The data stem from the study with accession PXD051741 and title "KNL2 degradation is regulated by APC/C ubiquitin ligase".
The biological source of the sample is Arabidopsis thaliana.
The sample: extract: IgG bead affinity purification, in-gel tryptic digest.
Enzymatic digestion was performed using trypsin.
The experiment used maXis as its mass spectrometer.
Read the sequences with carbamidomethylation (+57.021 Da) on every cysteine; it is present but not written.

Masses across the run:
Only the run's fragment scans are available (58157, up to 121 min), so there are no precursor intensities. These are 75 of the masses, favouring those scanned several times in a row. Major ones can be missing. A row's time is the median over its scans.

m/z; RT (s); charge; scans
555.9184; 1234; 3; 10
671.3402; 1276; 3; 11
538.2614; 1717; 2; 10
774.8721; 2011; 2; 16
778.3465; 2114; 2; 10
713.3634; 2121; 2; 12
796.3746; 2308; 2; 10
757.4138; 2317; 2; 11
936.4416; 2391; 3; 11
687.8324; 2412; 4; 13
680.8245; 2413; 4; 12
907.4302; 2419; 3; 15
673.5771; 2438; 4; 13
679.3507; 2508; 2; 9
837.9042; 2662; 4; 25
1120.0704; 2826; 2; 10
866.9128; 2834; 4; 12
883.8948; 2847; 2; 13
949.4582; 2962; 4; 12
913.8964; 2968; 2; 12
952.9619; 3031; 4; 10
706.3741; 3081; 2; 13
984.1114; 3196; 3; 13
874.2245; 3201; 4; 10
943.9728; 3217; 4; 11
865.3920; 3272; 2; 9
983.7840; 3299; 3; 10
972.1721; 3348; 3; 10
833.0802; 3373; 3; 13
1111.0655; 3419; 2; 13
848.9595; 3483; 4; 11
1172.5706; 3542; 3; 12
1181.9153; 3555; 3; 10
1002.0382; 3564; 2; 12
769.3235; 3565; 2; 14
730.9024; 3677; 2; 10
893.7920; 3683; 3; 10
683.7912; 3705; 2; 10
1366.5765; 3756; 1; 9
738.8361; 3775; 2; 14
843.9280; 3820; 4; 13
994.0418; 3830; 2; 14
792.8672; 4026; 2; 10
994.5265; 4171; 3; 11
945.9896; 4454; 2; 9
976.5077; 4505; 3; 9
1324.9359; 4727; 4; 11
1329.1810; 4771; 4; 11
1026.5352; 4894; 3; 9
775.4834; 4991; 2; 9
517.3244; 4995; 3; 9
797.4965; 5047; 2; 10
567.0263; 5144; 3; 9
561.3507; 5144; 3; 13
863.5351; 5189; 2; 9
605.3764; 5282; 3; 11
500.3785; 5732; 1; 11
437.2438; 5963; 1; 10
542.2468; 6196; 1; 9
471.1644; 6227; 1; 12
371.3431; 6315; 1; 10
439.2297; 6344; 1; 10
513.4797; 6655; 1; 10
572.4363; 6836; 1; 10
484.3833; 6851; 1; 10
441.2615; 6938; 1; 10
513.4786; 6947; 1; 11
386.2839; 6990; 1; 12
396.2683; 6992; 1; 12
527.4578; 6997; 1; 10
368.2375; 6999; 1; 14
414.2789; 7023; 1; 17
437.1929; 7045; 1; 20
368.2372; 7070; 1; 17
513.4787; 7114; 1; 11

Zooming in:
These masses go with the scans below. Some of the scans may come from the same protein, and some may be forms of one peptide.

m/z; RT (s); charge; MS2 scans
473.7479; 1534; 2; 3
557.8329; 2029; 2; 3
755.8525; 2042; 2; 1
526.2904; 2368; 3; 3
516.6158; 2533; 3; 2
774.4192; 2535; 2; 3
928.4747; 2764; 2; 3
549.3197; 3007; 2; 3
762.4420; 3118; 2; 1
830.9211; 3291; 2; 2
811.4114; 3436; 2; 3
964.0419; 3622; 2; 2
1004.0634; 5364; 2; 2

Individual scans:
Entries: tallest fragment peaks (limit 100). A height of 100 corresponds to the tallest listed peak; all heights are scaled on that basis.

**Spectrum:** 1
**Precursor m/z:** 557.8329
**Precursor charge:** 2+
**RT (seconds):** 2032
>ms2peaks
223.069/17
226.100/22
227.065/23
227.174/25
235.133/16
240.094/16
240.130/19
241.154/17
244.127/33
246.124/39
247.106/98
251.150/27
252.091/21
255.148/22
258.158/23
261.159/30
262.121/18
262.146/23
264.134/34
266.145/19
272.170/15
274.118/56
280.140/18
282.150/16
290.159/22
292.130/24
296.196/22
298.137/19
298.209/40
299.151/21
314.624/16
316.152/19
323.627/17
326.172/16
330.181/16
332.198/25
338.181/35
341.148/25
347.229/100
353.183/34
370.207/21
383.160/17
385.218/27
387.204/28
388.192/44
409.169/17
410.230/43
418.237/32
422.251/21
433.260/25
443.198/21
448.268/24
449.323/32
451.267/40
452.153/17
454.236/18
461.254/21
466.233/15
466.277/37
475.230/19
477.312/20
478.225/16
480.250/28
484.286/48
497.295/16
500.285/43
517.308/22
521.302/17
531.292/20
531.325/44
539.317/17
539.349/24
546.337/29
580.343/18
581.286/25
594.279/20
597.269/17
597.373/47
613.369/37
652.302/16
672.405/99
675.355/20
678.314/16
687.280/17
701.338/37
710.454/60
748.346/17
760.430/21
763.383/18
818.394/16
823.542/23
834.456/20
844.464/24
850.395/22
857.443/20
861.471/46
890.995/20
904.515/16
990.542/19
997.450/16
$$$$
Suggested sequence: QYILLHSLK
Posterior probability: 98%
Protein: Cullin-associated NEDD8-dissociated protein 1 (CAND1, Q8L5Y6)
Peak identities: 264.134 is a2, 274.118 is b2-H2O, 292.130 is b2, 338.181 is internal-LHS, 347.229 is y3, 387.204 is b3-H2O, 388.192 is b3-NH3, 451.267 is internal-LLHS, 466.277 is y4-H2O, 484.286 is y4, 500.285 is b4-H2O, 580.343 is y5-NH3, 597.373 is y5, 613.369 is b5-H2O, 710.454 is y6, 823.542 is y7

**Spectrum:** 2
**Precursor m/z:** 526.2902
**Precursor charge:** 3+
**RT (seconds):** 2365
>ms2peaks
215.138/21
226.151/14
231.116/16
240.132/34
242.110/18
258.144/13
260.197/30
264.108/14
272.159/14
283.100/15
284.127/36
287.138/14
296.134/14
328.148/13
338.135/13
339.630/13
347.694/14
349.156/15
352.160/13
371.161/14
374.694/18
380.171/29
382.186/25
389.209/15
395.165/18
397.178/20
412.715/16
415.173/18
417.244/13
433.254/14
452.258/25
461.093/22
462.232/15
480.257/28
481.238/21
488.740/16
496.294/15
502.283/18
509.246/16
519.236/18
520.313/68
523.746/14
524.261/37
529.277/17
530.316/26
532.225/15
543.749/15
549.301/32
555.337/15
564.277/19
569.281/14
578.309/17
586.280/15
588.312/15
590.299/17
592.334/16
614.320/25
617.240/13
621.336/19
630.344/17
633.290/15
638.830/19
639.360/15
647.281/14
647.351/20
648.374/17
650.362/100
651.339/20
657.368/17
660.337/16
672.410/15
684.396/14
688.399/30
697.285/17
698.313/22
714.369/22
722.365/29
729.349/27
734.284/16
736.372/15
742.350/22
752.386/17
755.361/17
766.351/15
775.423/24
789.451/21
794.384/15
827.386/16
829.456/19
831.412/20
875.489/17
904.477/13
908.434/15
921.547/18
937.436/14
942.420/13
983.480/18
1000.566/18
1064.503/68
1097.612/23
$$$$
Suggested sequence: LASHAPPVFHPYIK
Posterior probability: 50%
Could also be: other, 50%
Protein: Cullin-associated NEDD8-dissociated protein 1 (CAND1, Q8L5Y6), if the peptide is right
Peak identities: 260.197 is y2, 272.159 is b3, 452.258 is y7++, 480.257 is b5, 520.313 is y4, 529.277 is b10++, 549.301 is y9++, 657.368 is y5, 1000.566 is y8, 1097.612 is y9

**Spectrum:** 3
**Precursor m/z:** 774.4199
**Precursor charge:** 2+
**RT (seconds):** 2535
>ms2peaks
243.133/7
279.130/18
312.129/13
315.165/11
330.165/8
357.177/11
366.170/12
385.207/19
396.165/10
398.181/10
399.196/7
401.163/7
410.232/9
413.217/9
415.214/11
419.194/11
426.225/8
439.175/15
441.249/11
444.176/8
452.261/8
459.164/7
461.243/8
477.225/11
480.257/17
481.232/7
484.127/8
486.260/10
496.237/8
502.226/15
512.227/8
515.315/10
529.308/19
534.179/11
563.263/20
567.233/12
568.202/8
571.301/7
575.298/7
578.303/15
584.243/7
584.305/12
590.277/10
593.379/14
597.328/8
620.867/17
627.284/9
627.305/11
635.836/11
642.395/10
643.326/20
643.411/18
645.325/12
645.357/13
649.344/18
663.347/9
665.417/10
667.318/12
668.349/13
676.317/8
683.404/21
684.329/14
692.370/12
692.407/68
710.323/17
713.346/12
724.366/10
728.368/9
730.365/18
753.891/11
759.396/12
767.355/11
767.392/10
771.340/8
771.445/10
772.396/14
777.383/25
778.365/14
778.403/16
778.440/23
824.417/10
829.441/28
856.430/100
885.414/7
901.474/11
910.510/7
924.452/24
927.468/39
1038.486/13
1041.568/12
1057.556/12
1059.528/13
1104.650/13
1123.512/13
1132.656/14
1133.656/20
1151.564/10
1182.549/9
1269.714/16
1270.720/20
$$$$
Suggested sequence: LVLASHAPPVFHPY
Posterior probability: 99%
Protein: Cullin-associated NEDD8-dissociated protein 1 (CAND1, Q8L5Y6)
Peak identities: 279.130 is y2, 398.181 is y3-H2O, 441.249 is internal-PPVF, 563.263 is y4, 668.349 is y12++, 692.407 is b7, 759.396 is y6, 771.445 is b8-H2O, 856.430 is y7, 927.468 is y8, 1132.656 is b11, 1133.656 is b11 M+1, 1151.564 is y10, 1269.714 is b12, 1270.720 is b12 M+1

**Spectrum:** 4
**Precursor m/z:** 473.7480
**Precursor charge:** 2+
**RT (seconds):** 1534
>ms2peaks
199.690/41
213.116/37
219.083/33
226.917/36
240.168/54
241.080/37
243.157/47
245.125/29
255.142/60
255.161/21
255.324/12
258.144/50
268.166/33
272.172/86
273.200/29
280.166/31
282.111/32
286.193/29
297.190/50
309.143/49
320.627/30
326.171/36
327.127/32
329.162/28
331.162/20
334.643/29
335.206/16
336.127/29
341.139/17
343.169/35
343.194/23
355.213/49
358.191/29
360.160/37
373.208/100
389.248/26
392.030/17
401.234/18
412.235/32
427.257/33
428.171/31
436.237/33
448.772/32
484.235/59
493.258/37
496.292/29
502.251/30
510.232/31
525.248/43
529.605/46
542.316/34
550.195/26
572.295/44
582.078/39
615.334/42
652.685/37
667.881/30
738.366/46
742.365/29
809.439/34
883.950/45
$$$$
Suggested sequence: M(ox)ALIEPEK
Posterior probability: 90%
Protein: Cullin-associated NEDD8-dissociated protein 1 (CAND1, Q8L5Y6)
Peak identities: 219.083 is b2, 258.144 is y2-H2O, 268.166 is b3-CH4SO, 373.208 is y3, 484.235 is y4-H2O, 502.251 is y4, 615.334 is y5

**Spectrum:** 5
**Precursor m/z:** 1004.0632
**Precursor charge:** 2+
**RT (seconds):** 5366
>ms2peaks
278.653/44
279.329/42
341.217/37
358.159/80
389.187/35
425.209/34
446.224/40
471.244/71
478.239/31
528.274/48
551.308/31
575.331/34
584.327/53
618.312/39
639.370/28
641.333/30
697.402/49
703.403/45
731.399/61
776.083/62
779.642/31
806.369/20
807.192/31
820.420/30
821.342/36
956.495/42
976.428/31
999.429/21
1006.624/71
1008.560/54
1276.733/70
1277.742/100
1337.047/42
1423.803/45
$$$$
Suggested sequence: LDEIIFPQISSFLMLIK
Posterior probability: 90%
Protein: Cullin-associated NEDD8-dissociated protein 1 (CAND1, Q8L5Y6)
Peak identities: 358.159 is b3, 471.244 is b4, 584.327 is b5, 703.403 is y12-H2O++, 731.399 is b6, 956.495 is b8, 1276.733 is y11, 1277.742 is y11 M+1, 1423.803 is y12

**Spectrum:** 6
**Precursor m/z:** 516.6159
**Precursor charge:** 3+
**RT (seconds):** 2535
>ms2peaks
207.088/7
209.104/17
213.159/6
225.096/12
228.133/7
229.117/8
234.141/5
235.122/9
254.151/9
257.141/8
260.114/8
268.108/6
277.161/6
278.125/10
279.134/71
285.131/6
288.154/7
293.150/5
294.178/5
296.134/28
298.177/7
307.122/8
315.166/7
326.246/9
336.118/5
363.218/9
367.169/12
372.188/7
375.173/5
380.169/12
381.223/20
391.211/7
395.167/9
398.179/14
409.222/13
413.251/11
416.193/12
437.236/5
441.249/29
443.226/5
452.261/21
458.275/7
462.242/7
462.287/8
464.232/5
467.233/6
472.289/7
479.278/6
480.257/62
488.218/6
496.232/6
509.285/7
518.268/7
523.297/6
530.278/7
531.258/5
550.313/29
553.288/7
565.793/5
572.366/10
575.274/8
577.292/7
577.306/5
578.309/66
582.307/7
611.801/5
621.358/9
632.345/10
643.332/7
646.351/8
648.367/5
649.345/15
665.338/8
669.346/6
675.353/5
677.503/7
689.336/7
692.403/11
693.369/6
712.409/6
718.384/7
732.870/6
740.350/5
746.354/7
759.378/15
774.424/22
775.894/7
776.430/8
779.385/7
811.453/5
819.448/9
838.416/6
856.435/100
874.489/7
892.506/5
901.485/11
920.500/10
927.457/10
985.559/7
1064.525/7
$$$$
Same neutral mass as scan 3, at another charge and at about the same time. Shared peaks include scan 3's b7, y2, y6, y7 and y8.
Suggested sequence: LVLASHAPPVFHPY
Posterior probability: 99%
Protein: Cullin-associated NEDD8-dissociated protein 1 (CAND1, Q8L5Y6)
Peak identities: 213.159 is b2, 278.125 is internal-ASH-H2O, 279.134 is y2, 294.178 is internal-PPV, 296.134 is internal-ASH, 326.246 is b3, 367.169 is internal-ASHA, 398.179 is y3-H2O, 416.193 is y3, 441.249 is internal-PPVF, 464.232 is y8++, 578.309 is internal-PPVFH, 611.801 is y11++, 621.358 is b6, 675.353 is internal-PPVFHP, 692.403 is b7, 759.378 is y6, 856.435 is y7, 927.457 is y8, 985.559 is b10, 1064.525 is y9

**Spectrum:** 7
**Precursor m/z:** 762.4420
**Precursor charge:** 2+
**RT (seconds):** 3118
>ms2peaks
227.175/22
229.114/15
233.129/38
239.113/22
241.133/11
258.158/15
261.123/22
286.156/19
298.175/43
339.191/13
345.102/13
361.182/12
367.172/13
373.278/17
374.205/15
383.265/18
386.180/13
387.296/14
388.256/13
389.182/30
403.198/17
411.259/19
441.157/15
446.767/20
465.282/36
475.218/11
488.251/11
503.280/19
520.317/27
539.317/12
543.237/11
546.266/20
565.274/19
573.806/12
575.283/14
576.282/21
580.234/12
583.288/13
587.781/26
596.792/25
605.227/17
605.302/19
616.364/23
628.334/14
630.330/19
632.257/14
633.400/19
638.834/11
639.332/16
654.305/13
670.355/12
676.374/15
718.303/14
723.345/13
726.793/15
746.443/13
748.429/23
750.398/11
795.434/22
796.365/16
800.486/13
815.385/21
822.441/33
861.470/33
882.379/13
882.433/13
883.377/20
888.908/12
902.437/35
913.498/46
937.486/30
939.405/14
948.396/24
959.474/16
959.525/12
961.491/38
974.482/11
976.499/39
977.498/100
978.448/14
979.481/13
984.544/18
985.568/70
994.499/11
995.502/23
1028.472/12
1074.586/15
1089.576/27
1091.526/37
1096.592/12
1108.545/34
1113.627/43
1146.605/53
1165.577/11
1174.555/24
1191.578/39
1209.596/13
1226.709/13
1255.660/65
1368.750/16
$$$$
Suggested sequence: SPLLQGQALLDLQK
Posterior probability: 90%
Protein: Cullin-associated NEDD8-dissociated protein 1 (CAND1, Q8L5Y6)
Peak identities: 298.175 is b3, 383.265 is a4, 388.256 is y3, 411.259 is b4, 503.280 is y4, 539.317 is b5, 616.364 is y5, 795.434 is b8, 800.486 is y7, 985.568 is y9, 1096.592 is y10-NH3, 1113.627 is y10, 1226.709 is y11
Likely interfering peptide: IITHPNFNGNTLDNDIMLIK (3+, m/z 761.73): 227.175 is b2, 373.278 is y3, 465.282 is b4, 676.374 is b6, 937.486 is b8, 1074.586 is y9, 1108.545 is b10, 1209.596 is b11

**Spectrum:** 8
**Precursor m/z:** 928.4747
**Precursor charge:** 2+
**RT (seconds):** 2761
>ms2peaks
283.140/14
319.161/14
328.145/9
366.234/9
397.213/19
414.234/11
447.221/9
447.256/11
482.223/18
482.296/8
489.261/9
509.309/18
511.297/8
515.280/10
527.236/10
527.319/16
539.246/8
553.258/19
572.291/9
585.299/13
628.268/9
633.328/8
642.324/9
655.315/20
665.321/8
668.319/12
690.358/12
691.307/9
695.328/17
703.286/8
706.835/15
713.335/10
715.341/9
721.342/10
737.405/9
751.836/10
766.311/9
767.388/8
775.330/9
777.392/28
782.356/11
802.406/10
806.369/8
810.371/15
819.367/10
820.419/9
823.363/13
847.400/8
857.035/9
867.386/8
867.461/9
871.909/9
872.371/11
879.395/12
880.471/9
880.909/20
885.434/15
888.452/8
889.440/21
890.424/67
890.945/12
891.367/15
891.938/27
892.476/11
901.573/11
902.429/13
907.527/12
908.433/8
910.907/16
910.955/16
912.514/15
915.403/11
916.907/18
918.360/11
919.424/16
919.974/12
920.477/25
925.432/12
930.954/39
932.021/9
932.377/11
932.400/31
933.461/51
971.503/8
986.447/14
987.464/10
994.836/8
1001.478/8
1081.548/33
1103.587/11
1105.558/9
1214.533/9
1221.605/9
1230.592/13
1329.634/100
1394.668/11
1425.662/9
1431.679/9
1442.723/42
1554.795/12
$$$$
Suggested sequence: QATLITM(ox)NTLVTAYGDK
Posterior probability: 99%
Protein: Cullin-associated NEDD8-dissociated protein 1 (CAND1, Q8L5Y6)
Peak identities: 283.140 is b3-H2O, 319.161 is y3, 397.213 is b4-NH3, 414.234 is b4, 482.223 is y4, 509.309 is b5-H2O, 527.319 is b5, 553.258 is y5, 665.321 is y12++, 820.419 is y15-NH3++, 889.440 is b8, 919.974 is prec-NH3++, 920.477 is prec-NH3++ M+1, 1081.548 is y10, 1103.587 is b10, 1329.634 is y12, 1442.723 is y13

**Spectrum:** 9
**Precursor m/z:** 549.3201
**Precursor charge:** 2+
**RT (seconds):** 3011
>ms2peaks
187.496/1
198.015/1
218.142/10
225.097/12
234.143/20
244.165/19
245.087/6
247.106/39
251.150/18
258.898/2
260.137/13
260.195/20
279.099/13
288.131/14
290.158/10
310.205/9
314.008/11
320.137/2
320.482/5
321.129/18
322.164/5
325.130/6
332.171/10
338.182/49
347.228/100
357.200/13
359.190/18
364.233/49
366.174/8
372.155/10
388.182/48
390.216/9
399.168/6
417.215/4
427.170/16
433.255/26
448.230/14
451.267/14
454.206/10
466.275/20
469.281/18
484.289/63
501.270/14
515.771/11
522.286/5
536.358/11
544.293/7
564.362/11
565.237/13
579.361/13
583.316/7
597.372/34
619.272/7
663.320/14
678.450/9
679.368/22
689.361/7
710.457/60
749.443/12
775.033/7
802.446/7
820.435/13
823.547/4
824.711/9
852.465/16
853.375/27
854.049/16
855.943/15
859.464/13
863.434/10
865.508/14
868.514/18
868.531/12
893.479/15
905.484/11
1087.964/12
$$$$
Compared with scan 1, this peptide measures about 17.03 Da lighter. Shared peaks include that scan's y3, y4, y5, y6 and y7.
Suggested sequence: (pyro)-QYILLHSLK
Posterior probability: 99%
Protein: Cullin-associated NEDD8-dissociated protein 1 (CAND1, Q8L5Y6)
Peak identities: 247.106 is a2, 260.195 is y2, 338.182 is internal-LHS, 347.228 is y3, 364.233 is internal-LLH, 388.182 is b3, 451.267 is internal-LLHS, 466.275 is y4-H2O, 484.289 is y4, 501.270 is b4, 579.361 is y5-H2O, 597.372 is y5, 710.457 is y6, 820.435 is b7-H2O, 823.547 is y7

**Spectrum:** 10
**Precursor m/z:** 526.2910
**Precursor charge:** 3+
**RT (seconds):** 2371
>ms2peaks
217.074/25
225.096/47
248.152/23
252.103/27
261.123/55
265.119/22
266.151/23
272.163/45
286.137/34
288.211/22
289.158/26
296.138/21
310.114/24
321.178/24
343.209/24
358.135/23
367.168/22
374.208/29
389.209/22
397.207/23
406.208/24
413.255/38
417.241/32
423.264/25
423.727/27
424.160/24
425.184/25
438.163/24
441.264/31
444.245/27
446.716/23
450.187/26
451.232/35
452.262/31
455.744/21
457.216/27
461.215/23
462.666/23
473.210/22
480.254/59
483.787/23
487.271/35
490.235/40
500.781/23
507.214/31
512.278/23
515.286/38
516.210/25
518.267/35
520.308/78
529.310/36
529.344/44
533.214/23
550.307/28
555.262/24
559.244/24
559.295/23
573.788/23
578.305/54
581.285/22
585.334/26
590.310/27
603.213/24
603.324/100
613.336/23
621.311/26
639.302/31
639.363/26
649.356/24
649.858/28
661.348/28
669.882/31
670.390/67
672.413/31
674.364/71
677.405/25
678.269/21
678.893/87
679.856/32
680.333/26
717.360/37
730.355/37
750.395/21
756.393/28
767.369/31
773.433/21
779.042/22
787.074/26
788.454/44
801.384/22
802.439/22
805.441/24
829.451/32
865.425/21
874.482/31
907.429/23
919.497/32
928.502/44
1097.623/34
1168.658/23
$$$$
Suggested sequence: LASHAPPVFHPYIK
Posterior probability: 70%
Could also be: other, 30%
Protein: Cullin-associated NEDD8-dissociated protein 1 (CAND1, Q8L5Y6), if the peptide is right
Peak identities: 272.163 is b3, 289.158 is b6++, 423.264 is y3, 452.262 is y7++, 480.254 is b5, 500.781 is y8++, 520.308 is y4, 559.295 is b6-H2O, 674.364 is b7, 773.433 is b8, 1097.623 is y9, 1168.658 is y10

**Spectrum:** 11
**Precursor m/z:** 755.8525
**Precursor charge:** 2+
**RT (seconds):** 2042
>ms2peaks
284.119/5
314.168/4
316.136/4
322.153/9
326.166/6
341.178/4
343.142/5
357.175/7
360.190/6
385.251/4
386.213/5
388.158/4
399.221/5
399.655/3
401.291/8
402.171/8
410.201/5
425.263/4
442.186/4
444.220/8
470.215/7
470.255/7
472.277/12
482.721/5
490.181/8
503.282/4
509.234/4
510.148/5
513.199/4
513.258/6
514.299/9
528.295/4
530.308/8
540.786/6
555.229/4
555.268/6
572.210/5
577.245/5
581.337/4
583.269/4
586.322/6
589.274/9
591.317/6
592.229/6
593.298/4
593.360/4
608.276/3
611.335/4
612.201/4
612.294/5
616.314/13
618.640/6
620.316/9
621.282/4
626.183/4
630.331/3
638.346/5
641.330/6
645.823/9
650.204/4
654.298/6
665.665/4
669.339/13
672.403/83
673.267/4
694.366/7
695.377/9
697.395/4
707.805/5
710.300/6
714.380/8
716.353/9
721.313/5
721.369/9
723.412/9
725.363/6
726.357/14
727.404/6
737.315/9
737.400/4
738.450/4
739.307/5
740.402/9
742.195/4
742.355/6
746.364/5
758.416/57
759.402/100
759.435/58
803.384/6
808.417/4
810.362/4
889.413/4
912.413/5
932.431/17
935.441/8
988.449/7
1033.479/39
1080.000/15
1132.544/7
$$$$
Suggested sequence: GFSSVTESSDPIER
Posterior probability: 90%
Protein: C2 NT-type domain-containing protein (AN1_LOCUS25481, A0A654GA76)
Peak identities: 514.299 is y4, 612.294 is y5-NH3, 716.353 is y6, 803.384 is y7, 932.431 is y8, 1033.479 is y9, 1132.544 is y10

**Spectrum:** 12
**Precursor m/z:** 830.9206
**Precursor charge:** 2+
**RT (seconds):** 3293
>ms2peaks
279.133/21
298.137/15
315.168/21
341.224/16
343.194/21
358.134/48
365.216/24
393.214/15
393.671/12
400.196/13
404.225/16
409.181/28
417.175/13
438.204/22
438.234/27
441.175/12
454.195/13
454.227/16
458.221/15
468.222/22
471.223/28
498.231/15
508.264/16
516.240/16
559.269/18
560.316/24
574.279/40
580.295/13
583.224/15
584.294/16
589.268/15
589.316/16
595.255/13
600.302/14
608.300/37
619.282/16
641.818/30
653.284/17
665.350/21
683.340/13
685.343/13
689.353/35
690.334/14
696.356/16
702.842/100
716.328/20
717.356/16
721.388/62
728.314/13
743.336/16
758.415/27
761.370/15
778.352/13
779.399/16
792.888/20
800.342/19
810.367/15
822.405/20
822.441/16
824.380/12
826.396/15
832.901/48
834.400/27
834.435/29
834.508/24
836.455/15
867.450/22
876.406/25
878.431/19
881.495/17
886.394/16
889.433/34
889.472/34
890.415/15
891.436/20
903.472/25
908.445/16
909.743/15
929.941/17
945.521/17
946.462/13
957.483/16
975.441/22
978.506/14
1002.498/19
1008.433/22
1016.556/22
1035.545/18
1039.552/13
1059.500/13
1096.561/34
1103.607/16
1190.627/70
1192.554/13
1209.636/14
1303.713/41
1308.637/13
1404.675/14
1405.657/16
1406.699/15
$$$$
Suggested sequence: NNEISSLNSLLEEAK
Posterior probability: 90%
Protein: C2 NT-type domain-containing protein (AN1_LOCUS25481, A0A654GA76)
Peak identities: 358.134 is b3, 454.195 is b4-NH3, 458.221 is y4-H2O, 471.223 is b4, 589.316 is y5, 822.405 is prec-NH3++, 903.472 is y8, 1016.556 is y9, 1103.607 is y10, 1190.627 is y11, 1303.713 is y12

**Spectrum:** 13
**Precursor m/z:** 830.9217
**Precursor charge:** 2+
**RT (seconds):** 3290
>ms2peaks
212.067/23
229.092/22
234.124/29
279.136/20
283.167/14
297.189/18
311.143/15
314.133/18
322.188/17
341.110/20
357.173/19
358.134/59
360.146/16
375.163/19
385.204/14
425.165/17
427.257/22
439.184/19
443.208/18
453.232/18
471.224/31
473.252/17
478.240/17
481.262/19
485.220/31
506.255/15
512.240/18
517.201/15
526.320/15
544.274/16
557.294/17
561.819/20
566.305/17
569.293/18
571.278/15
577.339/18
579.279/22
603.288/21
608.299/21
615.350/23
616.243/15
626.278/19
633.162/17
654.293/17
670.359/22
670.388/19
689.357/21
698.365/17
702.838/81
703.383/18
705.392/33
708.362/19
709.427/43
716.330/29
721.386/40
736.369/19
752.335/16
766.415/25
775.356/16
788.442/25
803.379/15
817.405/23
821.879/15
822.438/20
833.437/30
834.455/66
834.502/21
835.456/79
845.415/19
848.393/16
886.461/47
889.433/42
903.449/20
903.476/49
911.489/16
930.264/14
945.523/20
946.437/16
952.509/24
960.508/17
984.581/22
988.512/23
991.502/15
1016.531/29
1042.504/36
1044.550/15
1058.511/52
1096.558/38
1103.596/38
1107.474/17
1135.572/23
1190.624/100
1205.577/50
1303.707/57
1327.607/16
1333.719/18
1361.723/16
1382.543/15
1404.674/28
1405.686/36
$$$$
Same precursor as scan 12 and at about the same time. Shared peaks include that scan's b3, b4, y8, y10, y11 and y12.
Suggested sequence: NNEISSLNSLLEEAK
Posterior probability: 90%
Protein: C2 NT-type domain-containing protein (AN1_LOCUS25481, A0A654GA76)
Peak identities: 212.067 is b2-NH3, 229.092 is b2, 341.110 is b3-NH3, 358.134 is b3, 471.224 is b4, 708.362 is y13-NH3++, 886.461 is y8-NH3, 903.476 is y8, 1103.596 is y10, 1190.624 is y11, 1303.707 is y12

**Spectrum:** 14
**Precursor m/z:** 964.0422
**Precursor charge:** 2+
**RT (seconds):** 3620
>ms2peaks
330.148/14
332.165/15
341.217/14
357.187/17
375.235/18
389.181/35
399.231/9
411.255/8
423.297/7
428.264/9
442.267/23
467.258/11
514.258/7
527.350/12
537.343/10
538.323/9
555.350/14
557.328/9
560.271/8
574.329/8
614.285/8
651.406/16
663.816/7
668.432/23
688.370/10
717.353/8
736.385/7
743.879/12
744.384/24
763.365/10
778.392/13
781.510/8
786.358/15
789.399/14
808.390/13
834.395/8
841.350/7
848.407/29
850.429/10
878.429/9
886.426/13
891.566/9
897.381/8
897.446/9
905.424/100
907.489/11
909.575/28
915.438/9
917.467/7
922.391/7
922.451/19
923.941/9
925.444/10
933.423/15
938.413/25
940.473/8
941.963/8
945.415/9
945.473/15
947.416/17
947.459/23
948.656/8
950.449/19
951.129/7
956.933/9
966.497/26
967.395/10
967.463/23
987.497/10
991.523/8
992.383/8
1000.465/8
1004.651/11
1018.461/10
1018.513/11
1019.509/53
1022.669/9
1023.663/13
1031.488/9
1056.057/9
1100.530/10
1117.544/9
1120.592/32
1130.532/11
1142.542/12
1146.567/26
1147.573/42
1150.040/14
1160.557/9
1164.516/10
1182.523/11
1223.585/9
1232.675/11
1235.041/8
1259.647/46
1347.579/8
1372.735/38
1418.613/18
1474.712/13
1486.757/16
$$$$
Suggested sequence: LLNTLLLQLGCNQATVR
Posterior probability: 99%
Protein: Cullin-associated NEDD8-dissociated protein 1 (CAND1, Q8L5Y6)
Peak identities: 341.217 is b3, 375.235 is y3, 428.264 is y4-H2O, 442.267 is b4, 537.343 is b5-H2O, 538.323 is b5-NH3, 555.350 is b5, 574.329 is y5, 651.406 is b6-NH3, 668.432 is b6, 688.370 is y6, 781.510 is b7, 848.407 is y7, 891.566 is b8-H2O, 905.424 is y8, 907.489 is y16++, 909.575 is b8, 1004.651 is b9-H2O, 1018.513 is y9, 1022.669 is b9, 1146.567 is y10, 1259.647 is y11, 1372.735 is y12

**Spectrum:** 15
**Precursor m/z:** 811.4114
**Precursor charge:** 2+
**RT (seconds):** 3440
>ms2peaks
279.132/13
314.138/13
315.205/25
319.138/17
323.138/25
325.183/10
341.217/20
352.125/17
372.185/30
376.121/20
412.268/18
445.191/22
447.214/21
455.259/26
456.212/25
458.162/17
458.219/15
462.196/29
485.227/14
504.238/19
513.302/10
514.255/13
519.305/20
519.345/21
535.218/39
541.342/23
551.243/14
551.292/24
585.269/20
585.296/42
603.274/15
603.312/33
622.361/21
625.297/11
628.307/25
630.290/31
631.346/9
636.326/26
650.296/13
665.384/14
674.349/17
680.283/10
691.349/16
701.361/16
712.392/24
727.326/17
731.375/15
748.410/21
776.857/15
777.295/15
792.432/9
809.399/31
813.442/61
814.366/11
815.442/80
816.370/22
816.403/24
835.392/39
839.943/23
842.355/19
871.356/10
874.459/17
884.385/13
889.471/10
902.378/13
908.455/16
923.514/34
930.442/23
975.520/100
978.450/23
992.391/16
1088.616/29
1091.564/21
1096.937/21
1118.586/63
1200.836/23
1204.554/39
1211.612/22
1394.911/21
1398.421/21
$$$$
Suggested sequence: SAASYALGNIAVGNLSN
Posterior probability: 75%
Could also be: other, 25%
Protein: Cullin-associated NEDD8-dissociated protein 1 (CAND1, Q8L5Y6), if the peptide is right
Peak identities: 447.214 is y4, 462.196 is b5-H2O, 504.238 is y5, 551.243 is b6, 585.296 is y6-H2O, 603.312 is y6, 674.349 is y7, 835.392 is b9, 1118.586 is b12

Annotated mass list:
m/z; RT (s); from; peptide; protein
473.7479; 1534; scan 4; M(ox)ALIEPEK; CAND1
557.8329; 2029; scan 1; QYILLHSLK; CAND1
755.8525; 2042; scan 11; GFSSVTESSDPIER; C2 NT-type domain-containing protein (A0A654GA76)
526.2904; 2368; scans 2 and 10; LASHAPPVFHPYIK (uncertain); CAND1, if the peptide is right
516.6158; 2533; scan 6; LVLASHAPPVFHPY; CAND1
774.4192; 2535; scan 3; LVLASHAPPVFHPY; CAND1
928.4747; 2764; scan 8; QATLITM(ox)NTLVTAYGDK; CAND1
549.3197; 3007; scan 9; (pyro)-QYILLHSLK; CAND1
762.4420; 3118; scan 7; SPLLQGQALLDLQK; CAND1
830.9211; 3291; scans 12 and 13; NNEISSLNSLLEEAK; C2 NT-type domain-containing protein (A0A654GA76)
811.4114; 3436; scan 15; SAASYALGNIAVGNLSN (uncertain); CAND1, if the peptide is right
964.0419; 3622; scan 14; LLNTLLLQLGCNQATVR; CAND1
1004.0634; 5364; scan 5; LDEIIFPQISSFLMLIK; CAND1

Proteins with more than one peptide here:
- Scans 1, 3, 4, 5, 6, 7, 8, 9 and 14: 7 peptides of Cullin-associated NEDD8-dissociated protein 1 (CAND1, Q8L5Y6). These scans cover residues 172-188, 496-509, 661-677, 740-753, 903-911, 958-965 and 1000-1016 of its 1219 residues. Scans 2, 10 and 15 may belong here too.
- Scans 11, 12 and 13: 2 peptides of C2 NT-type domain-containing protein (AN1_LOCUS25481, A0A654GA76). These scans cover residues 255-268 and 397-411 of its 853 residues.